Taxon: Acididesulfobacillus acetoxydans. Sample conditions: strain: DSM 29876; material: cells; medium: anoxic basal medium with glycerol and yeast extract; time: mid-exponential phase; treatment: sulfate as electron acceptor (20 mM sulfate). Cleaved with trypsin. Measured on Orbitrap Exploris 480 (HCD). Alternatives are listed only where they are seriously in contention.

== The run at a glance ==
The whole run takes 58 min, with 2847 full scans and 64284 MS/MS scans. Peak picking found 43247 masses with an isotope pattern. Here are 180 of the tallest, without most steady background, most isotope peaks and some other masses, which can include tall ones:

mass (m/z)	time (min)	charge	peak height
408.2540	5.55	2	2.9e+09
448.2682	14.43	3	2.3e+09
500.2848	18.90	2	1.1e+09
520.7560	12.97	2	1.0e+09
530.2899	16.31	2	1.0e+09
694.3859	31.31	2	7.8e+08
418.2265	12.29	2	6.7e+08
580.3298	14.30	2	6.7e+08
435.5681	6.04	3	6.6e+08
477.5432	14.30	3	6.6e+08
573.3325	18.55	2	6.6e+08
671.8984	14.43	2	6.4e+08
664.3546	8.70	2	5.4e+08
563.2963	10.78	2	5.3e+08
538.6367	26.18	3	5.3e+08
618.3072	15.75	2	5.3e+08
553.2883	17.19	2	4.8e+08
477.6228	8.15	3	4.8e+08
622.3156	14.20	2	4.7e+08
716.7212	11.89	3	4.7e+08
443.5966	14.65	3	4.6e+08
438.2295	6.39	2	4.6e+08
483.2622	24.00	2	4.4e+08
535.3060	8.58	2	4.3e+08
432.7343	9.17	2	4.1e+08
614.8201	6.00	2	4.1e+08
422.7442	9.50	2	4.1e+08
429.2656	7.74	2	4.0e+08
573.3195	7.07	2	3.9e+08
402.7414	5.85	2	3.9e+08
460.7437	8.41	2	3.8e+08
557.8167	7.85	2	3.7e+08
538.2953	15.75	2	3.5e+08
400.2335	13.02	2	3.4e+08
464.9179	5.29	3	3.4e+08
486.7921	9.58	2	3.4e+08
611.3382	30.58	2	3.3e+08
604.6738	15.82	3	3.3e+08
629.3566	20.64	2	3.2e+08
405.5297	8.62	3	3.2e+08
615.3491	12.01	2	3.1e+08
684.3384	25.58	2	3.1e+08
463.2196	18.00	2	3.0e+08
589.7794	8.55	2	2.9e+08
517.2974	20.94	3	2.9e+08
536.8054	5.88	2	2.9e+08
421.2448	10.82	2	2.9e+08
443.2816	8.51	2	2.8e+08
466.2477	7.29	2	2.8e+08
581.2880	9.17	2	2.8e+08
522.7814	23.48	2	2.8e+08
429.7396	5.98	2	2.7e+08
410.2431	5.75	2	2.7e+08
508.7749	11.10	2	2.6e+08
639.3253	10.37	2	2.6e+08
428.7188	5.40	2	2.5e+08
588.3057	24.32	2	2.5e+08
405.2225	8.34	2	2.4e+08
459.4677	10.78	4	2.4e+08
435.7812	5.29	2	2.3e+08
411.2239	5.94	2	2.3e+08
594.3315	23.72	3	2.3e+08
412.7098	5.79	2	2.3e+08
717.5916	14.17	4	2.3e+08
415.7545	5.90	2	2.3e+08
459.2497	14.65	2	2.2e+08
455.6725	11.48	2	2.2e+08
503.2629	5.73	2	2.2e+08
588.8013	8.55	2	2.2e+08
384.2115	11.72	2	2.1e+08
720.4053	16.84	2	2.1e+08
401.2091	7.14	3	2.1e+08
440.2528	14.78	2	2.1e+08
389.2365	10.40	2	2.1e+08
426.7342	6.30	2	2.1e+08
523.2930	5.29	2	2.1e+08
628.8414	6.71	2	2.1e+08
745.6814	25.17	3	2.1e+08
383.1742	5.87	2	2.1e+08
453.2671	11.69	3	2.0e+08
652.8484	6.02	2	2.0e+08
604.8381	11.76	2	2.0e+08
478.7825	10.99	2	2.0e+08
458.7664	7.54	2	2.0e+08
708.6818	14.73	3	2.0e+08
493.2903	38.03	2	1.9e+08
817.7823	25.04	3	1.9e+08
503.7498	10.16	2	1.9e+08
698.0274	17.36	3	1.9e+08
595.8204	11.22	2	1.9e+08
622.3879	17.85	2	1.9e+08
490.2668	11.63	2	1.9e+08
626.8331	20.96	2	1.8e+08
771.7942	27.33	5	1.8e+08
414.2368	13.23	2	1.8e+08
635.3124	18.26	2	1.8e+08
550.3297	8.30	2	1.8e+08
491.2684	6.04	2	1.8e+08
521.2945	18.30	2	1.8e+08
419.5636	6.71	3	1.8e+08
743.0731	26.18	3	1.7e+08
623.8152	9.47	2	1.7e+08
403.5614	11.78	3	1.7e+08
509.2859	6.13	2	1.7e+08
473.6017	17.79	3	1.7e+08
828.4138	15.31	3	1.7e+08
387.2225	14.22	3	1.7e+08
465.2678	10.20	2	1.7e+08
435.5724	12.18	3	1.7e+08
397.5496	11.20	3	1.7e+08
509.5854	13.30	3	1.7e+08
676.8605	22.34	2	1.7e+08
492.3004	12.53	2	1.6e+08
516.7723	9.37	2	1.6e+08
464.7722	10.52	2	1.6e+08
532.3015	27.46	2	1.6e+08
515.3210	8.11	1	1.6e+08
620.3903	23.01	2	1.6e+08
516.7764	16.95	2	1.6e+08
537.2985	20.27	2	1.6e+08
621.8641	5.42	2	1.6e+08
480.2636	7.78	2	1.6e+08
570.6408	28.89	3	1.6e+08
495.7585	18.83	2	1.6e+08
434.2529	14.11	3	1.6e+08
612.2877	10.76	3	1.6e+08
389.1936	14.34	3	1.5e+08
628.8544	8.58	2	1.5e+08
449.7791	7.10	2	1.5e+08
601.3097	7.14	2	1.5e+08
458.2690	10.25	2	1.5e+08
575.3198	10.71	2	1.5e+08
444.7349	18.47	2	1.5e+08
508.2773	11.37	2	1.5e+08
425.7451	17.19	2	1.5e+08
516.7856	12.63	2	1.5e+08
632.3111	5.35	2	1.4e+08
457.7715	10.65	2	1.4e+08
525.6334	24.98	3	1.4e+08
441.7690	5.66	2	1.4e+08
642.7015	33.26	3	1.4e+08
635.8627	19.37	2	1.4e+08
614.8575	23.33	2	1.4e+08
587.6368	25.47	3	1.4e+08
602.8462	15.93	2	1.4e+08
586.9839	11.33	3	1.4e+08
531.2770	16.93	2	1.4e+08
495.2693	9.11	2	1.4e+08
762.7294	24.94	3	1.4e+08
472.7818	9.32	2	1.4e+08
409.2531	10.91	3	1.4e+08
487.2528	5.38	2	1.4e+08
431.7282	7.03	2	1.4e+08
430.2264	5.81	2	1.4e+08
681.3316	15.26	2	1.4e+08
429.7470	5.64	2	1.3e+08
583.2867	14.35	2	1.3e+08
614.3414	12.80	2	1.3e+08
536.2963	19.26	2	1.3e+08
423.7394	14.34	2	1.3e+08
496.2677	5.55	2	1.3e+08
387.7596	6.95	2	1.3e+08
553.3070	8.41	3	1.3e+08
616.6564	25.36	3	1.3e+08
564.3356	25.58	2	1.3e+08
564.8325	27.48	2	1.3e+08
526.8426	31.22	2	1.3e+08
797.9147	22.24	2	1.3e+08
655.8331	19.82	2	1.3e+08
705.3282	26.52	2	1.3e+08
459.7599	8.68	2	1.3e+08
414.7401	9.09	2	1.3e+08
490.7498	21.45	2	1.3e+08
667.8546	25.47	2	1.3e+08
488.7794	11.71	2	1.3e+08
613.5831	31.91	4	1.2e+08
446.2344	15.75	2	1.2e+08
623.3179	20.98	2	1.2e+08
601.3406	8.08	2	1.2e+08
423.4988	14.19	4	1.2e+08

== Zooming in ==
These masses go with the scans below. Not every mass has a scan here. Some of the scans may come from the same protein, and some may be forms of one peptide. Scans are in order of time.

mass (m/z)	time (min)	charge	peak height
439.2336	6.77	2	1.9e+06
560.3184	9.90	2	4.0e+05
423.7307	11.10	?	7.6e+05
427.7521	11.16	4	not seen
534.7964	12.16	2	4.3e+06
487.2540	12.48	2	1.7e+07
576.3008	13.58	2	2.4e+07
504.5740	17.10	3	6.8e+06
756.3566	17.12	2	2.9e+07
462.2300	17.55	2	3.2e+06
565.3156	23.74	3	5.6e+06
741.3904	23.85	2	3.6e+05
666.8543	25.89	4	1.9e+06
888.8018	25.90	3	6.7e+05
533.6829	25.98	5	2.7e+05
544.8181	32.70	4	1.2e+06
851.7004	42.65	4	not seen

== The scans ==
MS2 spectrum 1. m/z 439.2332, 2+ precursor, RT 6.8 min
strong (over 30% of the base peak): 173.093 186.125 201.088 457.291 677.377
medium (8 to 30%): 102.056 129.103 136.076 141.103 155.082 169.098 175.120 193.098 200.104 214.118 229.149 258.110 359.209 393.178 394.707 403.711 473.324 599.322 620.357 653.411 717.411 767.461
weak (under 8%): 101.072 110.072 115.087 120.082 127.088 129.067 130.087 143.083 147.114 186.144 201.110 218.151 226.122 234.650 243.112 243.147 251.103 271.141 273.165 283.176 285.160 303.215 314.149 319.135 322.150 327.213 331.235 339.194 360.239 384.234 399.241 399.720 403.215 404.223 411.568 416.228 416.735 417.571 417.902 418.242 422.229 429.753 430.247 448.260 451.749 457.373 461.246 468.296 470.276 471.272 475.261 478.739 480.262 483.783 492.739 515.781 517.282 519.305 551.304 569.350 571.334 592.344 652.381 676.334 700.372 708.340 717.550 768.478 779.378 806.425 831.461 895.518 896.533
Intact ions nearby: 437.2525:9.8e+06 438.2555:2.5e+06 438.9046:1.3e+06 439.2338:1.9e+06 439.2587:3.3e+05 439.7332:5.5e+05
Assigned peaks: 175.120: y1, 303.215: y2, 360.239: y3, 457.291: y4, 229.149: y4++, 620.357: y5, 677.377: y6, 339.194: y6++, 806.425: y7, 403.711: y7++, 201.088: b2, 258.110: b3, 394.707: y7-H2O++, 173.093: a2, 127.088: int. PG-CO, 155.082: int. PG, 186.125: int. GK, 283.176: int. PGK, 102.056: E immonium, 136.076: Y immonium
Match: AEGYPGKR
How sure: near certain, 99%

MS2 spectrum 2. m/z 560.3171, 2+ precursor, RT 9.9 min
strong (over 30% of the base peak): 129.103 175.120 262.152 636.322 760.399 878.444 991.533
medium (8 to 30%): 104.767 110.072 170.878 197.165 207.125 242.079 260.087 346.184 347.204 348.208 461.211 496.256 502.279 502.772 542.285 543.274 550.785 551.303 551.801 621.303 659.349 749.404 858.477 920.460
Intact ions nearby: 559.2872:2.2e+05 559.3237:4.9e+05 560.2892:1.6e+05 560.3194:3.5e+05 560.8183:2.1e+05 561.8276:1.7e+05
Assigned peaks: 175.120: y1, 262.152: y2, 636.322: y5, 749.404: y6, 878.444: y7, 991.533: y8, 858.477: b7, 551.303: parent-H2O++, 551.801: parent-NH3++
Match: KLEIMKDSR
How sure: near certain, 99%

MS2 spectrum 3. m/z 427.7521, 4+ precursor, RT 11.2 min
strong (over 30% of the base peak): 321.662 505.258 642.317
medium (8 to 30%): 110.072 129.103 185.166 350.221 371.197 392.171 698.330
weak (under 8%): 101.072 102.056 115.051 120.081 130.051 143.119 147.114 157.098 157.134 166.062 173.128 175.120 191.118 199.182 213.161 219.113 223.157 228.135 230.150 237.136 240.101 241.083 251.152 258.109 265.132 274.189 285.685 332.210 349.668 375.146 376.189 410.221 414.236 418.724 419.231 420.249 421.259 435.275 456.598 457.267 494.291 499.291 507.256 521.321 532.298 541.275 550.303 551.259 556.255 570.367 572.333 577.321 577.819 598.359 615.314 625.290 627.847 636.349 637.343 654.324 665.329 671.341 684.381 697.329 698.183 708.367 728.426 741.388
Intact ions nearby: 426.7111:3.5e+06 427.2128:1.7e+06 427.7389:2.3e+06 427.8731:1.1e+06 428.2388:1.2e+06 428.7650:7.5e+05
Assigned peaks: 147.114: y1, 577.321: y10++, 627.847: y11++, 456.598: y12+++, 494.291: y13+++, 115.051: b2, 228.135: b3, 129.103: y1-H2O, 101.072: Q immonium, 110.072: H immonium, 577.819: y10++ 13C
Match: GGLILTKADHAQKIDK
How sure: very likely, 90%

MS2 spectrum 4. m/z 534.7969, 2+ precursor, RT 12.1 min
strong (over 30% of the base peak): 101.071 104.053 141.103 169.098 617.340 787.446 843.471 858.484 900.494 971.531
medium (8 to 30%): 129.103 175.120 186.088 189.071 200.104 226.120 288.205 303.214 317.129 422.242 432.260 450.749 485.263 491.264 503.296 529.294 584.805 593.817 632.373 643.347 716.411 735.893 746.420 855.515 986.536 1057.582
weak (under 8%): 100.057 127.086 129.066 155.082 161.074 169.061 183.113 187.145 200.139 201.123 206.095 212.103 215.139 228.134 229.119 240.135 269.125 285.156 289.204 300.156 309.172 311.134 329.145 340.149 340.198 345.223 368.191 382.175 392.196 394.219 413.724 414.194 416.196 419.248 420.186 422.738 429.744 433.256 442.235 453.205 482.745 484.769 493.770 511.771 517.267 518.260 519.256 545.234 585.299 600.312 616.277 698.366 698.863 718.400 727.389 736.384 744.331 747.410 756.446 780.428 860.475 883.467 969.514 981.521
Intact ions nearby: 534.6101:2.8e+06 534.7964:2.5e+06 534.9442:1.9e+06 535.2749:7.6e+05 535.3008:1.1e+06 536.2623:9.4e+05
Assigned peaks: 175.120: y1, 288.205: y2, 345.223: y3, 432.260: y4, 632.373: y6, 746.420: y7, 843.471: y8, 422.242: y8++, 900.494: y9, 450.749: y9++, 971.531: y10, 169.098: b2, 226.120: b3, 413.724: y8-NH3++, 883.467: y9-NH3, 442.235: y9-NH3++, 420.186: b5-NH3, 519.256: b6-NH3, 141.103: a2, 269.125: int. GPN, 368.191: int. GPNV
Match: PAGPNVTSGIR
How sure: near certain, 99%

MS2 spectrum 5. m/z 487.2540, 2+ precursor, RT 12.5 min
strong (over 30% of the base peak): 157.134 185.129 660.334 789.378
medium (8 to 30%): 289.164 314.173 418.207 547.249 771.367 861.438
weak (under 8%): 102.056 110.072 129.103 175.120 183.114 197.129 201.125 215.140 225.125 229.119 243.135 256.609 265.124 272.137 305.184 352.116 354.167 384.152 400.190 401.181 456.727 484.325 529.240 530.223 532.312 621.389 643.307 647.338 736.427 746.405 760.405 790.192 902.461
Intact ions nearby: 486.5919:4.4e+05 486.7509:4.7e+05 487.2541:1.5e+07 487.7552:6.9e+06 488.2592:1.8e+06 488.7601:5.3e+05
Assigned peaks: 175.120: y1, 289.164: y2, 418.207: y3, 547.249: y4, 660.334: y5, 789.378: y6, 902.461: y7, 185.129: b2, 314.173: b3, 272.137: y2-NH3, 401.181: y3-NH3, 529.240: y4-H2O, 530.223: y4-NH3, 265.124: y4-H2O++, 643.307: y5-NH3, 771.367: y6-H2O, 157.134: a2, 215.140: int. IE-CO, 225.125: int. IE-H2O, 243.135: int. IE, 102.056: E immonium
Match: AIELEENR
How sure: near certain, 99%

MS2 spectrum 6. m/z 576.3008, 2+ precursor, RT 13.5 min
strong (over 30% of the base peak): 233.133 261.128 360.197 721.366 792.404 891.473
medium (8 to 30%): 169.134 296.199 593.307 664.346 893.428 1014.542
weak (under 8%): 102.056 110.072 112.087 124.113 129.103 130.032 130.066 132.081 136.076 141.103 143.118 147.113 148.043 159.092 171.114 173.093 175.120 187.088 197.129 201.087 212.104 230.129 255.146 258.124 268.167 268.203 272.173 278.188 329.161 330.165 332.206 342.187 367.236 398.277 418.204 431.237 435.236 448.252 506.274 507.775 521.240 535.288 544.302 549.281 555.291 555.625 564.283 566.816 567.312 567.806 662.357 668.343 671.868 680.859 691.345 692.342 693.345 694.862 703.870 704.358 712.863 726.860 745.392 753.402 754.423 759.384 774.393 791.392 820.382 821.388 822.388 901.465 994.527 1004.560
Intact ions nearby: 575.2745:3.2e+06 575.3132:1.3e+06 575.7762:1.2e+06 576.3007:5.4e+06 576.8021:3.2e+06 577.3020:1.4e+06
Assigned peaks: 175.120: y1, 272.173: y2, 435.236: y3, 506.274: y4, 593.307: y5, 664.346: y6, 721.366: y7, 792.404: y8, 891.473: y9, 1004.560: y10, 261.128: b2, 360.197: b3, 431.237: b4, 255.146: y2-NH3, 774.393: y8-H2O, 197.129: b2-CH4SO, 296.199: b3-CH4SO, 342.187: b3-H2O, 367.236: b4-CH4SO, 233.133: a2, 332.206: a3, 544.302: parent-CH4SO++, 143.118: int. VA-CO, 171.114: int. VA, 112.087: R-NH3 immonium, 136.076: Y immonium
Match: M(+15.99)IVAGASAYPR
How sure: near certain, 99%
Probable second peptide in the scan: AWAEGADSVSR/2 at m/z 574.77, with 258.124: b2, 329.161: b3, 448.252: y4, 691.345: y7, 820.382: y8

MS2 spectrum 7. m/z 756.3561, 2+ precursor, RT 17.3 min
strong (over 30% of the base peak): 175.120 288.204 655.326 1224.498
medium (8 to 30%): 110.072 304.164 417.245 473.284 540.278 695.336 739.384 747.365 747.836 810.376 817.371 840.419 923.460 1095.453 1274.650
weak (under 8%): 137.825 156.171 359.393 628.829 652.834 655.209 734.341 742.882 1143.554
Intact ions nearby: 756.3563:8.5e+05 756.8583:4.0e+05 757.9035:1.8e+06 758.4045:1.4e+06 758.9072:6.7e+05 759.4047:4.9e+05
Assigned peaks: 175.120: y1, 288.204: y2, 417.245: y3, 695.336: y5, 810.376: y6, 923.460: y7, 540.278: y8++, 655.326: y10++, 817.371: b7, 1095.453: b9, 1224.498: b10, 747.836: parent-NH3++
Match: SDTERIDYDEIR
How sure: near certain, 99%

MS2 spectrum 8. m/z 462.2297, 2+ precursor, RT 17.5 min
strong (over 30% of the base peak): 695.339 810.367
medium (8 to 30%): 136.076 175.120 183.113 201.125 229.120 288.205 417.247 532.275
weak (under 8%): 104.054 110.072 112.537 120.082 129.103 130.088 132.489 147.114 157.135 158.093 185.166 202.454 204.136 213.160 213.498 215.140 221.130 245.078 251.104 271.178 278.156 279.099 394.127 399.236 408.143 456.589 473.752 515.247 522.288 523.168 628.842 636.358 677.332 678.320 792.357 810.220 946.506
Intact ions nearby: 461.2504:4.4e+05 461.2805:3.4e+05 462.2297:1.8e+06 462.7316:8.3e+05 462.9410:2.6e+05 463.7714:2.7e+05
Relative to scan 7, the neutral mass is about 588.25 Da lighter. Recurring here: scan 7's y1, y2, y3, y5 and y6. Shifted by that mass: scan 7's b7 to 229.120 (b2 here).
Assigned peaks: 175.120: y1, 288.205: y2, 417.247: y3, 532.275: y4, 695.339: y5, 810.367: y6, 229.120: b2, 158.093: y1-NH3, 271.178: y2-NH3, 399.236: y3-H2O, 515.247: y4-NH3, 677.332: y5-H2O, 678.320: y5-NH3, 792.357: y6-H2O, 201.125: a2, 245.078: int. DE, 251.104: int. DY-CO, 279.099: int. DY, 394.127: int. DYD, 408.143: int. YDE, 523.168: int. DYDE, 136.076: Y immonium
Match: IDYDEIR
How sure: near certain, 99%

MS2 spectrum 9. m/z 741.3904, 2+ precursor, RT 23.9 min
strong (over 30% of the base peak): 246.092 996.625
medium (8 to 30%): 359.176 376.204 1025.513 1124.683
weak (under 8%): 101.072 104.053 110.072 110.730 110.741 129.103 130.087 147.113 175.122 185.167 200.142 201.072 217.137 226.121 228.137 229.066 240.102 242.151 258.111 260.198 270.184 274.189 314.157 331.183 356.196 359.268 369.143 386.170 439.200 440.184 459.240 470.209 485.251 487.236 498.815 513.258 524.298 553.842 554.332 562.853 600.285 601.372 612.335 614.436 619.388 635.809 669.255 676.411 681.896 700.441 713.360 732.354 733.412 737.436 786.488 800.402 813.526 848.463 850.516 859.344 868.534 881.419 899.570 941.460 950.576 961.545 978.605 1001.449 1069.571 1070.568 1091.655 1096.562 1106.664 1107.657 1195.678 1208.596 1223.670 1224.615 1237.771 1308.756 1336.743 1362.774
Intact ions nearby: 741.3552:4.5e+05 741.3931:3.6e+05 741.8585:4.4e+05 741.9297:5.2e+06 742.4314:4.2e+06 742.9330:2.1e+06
Assigned peaks: 175.122: y1, 274.189: y2, 601.372: y5, 700.441: y6, 813.526: y7, 950.576: y8, 669.255: b7, 881.419: b9, 1208.596: b12, 524.298: y9-NH3++, 110.072: H immonium
Match: SGGTDNHLVLVDVR
How sure: toss-up, 40%

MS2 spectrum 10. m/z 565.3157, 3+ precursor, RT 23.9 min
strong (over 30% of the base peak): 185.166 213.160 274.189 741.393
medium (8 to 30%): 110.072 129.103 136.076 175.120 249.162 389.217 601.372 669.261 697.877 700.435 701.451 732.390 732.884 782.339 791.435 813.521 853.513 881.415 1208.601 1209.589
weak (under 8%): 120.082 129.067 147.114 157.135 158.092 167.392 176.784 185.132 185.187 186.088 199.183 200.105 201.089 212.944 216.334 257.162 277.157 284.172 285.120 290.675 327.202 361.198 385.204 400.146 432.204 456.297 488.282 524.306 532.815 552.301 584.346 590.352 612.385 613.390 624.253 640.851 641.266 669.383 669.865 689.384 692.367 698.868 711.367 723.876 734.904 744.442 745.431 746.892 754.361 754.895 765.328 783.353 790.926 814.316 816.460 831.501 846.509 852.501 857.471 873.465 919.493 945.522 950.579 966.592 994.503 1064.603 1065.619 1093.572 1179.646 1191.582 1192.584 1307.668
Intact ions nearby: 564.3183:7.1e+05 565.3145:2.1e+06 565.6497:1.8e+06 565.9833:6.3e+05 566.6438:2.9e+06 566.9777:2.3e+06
Assigned peaks: 175.120: y1, 274.189: y2, 389.217: y3, 488.282: y4, 601.372: y5, 700.435: y6, 813.521: y7, 950.579: y8, 532.815: y9++, 1179.646: y10, 640.851: y11++, 697.877: y13++, 741.393: y14++, 790.926: y15++, 213.160: b2, 881.415: b9, 994.503: b10, 1093.572: b11, 158.092: y1-NH3, 257.162: y2-NH3, 584.346: y5-NH3, 524.306: y9-NH3++, 732.390: y14-H2O++, 732.884: y14-NH3++, 432.204: b9-H2O++, 185.166: a2, 110.072: H immonium, 791.435: y15++ 13C
Match: LVSGGTDNHLVLVDVR
How sure: near certain, 99%

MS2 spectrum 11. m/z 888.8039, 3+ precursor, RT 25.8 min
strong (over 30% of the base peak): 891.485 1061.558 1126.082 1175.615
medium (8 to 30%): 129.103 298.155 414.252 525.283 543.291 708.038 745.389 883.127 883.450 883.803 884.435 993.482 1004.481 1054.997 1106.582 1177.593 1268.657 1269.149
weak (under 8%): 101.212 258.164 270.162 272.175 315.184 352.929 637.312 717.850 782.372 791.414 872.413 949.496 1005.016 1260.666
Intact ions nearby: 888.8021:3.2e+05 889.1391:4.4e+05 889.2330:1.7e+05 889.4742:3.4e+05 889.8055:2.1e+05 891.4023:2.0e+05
Assigned peaks: 891.485: y15++, 1061.558: y18++, 1126.082: y19++, 1175.615: y20++, 1268.657: y21++, 315.184: b2, 414.252: b3, 543.291: b4, 883.450: b7, 298.155: b2-NH3, 525.283: b4-H2O, 883.127: parent-NH3+++, 1269.149: y21++ 13C
Match: KWVEPQDPEVAKAIELEENRQR
How sure: toss-up, 60%

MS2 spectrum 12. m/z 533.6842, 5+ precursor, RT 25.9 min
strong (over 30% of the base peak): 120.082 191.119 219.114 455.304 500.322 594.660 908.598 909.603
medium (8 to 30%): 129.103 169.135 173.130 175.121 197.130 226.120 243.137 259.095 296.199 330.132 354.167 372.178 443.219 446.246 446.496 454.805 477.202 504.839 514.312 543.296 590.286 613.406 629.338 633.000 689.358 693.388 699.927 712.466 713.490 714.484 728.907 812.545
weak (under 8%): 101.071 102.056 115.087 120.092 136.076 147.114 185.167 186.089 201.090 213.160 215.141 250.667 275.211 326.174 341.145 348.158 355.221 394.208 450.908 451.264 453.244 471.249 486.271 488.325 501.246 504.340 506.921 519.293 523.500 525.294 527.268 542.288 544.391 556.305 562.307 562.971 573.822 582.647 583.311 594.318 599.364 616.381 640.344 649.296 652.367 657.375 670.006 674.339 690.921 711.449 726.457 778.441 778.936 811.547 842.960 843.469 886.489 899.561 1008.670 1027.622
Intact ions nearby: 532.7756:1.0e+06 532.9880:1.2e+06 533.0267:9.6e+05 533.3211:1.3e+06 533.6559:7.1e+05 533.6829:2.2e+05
Assigned peaks: 175.121: y1, 629.338: y10++, 693.388: y11++, 728.907: y12++, 486.271: y12+++, 778.441: y13++, 519.293: y13+++, 842.960: y14++, 562.307: y14+++, 594.660: y15+++, 633.000: y16+++, 543.296: b4, 640.344: b5, 556.305: y4-NH3, 525.294: b4-H2O, 101.071: Q immonium, 102.056: E immonium, 778.936: y13++ 13C
Match: KWVEPQDPEVAKAIELEENRQR
How sure: very likely, 90%
Probable second peptide in the scan: FAEEIVPVVIPQKK/3 at m/z 532.99, with 147.114: y1, 219.114: b2, 275.211: y2, 348.158: b3, 477.202: b4, 500.322: y4, 590.286: b5, 613.406: y5, 689.358: b6, 811.547: y7, 908.598: y8

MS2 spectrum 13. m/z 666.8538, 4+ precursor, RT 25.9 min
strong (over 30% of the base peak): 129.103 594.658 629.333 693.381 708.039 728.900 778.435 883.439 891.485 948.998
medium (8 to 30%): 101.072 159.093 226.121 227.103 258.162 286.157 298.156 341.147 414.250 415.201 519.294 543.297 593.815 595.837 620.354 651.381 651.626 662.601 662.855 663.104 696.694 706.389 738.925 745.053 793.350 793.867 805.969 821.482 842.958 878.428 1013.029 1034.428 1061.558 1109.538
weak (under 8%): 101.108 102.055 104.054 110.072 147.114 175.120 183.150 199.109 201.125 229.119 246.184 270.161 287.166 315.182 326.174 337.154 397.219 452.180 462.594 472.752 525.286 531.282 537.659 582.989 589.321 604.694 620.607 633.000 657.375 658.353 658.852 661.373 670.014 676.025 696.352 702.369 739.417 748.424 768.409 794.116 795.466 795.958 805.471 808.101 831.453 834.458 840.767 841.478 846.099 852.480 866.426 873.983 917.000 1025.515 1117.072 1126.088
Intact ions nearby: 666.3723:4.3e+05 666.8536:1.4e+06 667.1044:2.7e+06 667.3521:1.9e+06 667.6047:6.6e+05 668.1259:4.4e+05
Same neutral mass as scan 12, in a different charge state and at about the same time. Recurring here: scan 12's y10++, y11++, y12++, y13++, y13+++, y14++, y15+++ and y16+++.
Assigned peaks: 175.120: y1, 287.166: y4++, 702.369: y5, 472.752: y7++, 593.815: y9++, 629.333: y10++, 693.381: y11++, 462.594: y11+++, 728.900: y12++, 778.435: y13++, 519.294: y13+++, 842.958: y14++, 891.485: y15++, 594.658: y15+++, 948.998: y16++, 633.000: y16+++, 1013.029: y17++, 1061.558: y18++, 708.039: y18+++, 1126.088: y19++, 846.099: y21+++, 315.182: b2, 414.250: b3, 543.297: b4, 768.409: b6, 883.439: b7, 1109.538: b9, 286.157: y2-NH3, 1117.072: y19-H2O++, 298.156: b2-NH3, 525.286: b4-H2O, 101.108: a1, 662.601: parent-NH3++++, 199.109: int. EP-CO, 201.125: int. VE-CO, 226.121: int. PQ, 227.103: int. EP, 229.119: int. VE, 326.174: int. VEP, 341.147: int. PQD, 415.201: int. WVE, 101.072: Q immonium, 102.055: E immonium, 159.093: W immonium, 662.855: parent-NH3++++ 13C, 663.104: parent-NH3++++ 13C2
Match: KWVEPQDPEVAKAIELEENRQR
How sure: near certain, 99%

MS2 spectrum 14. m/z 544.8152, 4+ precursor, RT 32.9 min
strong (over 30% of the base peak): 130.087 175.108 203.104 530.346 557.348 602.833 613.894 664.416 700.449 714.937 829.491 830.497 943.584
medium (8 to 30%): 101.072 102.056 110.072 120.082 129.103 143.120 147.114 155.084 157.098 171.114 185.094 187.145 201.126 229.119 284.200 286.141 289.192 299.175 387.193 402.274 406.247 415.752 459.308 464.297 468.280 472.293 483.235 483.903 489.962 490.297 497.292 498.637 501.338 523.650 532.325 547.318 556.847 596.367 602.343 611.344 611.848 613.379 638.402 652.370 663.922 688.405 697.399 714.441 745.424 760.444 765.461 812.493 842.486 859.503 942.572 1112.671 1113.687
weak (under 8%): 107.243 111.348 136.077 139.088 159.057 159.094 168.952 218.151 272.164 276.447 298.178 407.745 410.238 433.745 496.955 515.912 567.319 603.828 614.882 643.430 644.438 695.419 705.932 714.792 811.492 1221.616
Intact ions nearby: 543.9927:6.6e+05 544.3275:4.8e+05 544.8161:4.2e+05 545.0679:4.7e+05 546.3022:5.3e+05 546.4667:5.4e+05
Assigned peaks: 147.114: y1, 218.151: y2, 289.192: y3, 402.274: y4, 501.338: y5, 638.402: y6, 490.297: y9++, 547.318: y11++, 611.344: y12++, 496.955: y15+++, 229.119: b2, 688.405: b6, 842.486: b8, 129.103: y1-H2O, 130.087: y1-NH3, 272.164: y3-NH3, 602.833: y12-NH3++, 410.238: b4-H2O, 201.126: a2, 101.072: Q immonium, 110.072: H immonium, 120.082: F immonium, 497.292: y15+++ 13C, 611.848: y12++ 13C
Match: IDKAIFPGIQGGPLMHVIAAK
How sure: near certain, 99%
Probable second peptide in the scan: TTTTLGLIEGLAVRGK/3 at m/z 543.99, with 203.104: b2, 459.308: y4, 530.346: y5, 643.430: y6, 700.449: y7, 829.491: y8

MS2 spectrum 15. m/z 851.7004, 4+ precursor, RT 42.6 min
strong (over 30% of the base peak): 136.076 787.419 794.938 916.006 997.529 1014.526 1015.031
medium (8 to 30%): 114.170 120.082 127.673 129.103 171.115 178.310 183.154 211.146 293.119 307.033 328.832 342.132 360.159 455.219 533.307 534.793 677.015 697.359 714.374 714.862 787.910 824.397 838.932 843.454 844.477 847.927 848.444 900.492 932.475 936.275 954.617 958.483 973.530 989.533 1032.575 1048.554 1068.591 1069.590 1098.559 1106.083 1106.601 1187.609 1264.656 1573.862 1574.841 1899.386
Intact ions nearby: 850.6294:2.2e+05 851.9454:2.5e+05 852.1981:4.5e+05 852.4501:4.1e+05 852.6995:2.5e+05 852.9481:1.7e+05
Assigned peaks: 533.307: y5, 843.454: y8, 900.492: y9, 1068.591: y11, 534.793: y11++, 714.374: y14++, 932.475: b17++, 120.082: F immonium, 1069.590: y11 13C
Match: DAEHILDEIGITVNKNTIPFDPAGPNVTSGIR
How sure: toss-up, 60%

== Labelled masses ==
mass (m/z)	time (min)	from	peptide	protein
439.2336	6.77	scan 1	AEGYPGKR	glyA
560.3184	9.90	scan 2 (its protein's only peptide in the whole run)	KLEIMKDSR	cobS (rests on one peptide)
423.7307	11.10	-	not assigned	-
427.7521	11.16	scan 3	GGLILTKADHAQKIDK	glyA
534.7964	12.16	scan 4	PAGPNVTSGIR	glyA
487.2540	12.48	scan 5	AIELEENR	glyA
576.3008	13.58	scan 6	M(+15.99)IVAGASAYPR	glyA
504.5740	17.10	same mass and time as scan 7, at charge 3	SDTERIDYDEIR	glyA
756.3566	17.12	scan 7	SDTERIDYDEIR	glyA
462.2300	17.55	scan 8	IDYDEIR	glyA
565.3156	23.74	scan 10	LVSGGTDNHLVLVDVR	glyA
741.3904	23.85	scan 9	SGGTDNHLVLVDVR (only a guess)	glyA, if the peptide is right
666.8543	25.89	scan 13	KWVEPQDPEVAKAIELEENRQR	glyA
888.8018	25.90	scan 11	KWVEPQDPEVAKAIELEENRQR (uncertain)	glyA, if the peptide is right
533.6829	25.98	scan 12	KWVEPQDPEVAKAIELEENRQR	glyA
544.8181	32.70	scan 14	IDKAIFPGIQGGPLMHVIAAK	glyA
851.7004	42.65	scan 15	DAEHILDEIGITVNKNTIPFDPAGPNVTSGIR (uncertain)	glyA, if the peptide is right

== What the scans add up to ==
- Scans 1, 3, 4, 5, 6, 7, 8, 10, 12, 13 and 14: 10 peptides of Serine hydroxymethyltransferase (glyA, A0A8S0W6D0). These scans cover residues 6-27, 56-63, 149-160, 170-180, 237-270, 307-322 and 351-361 of its 418 residues. Scans 9, 11 and 15 may belong here too.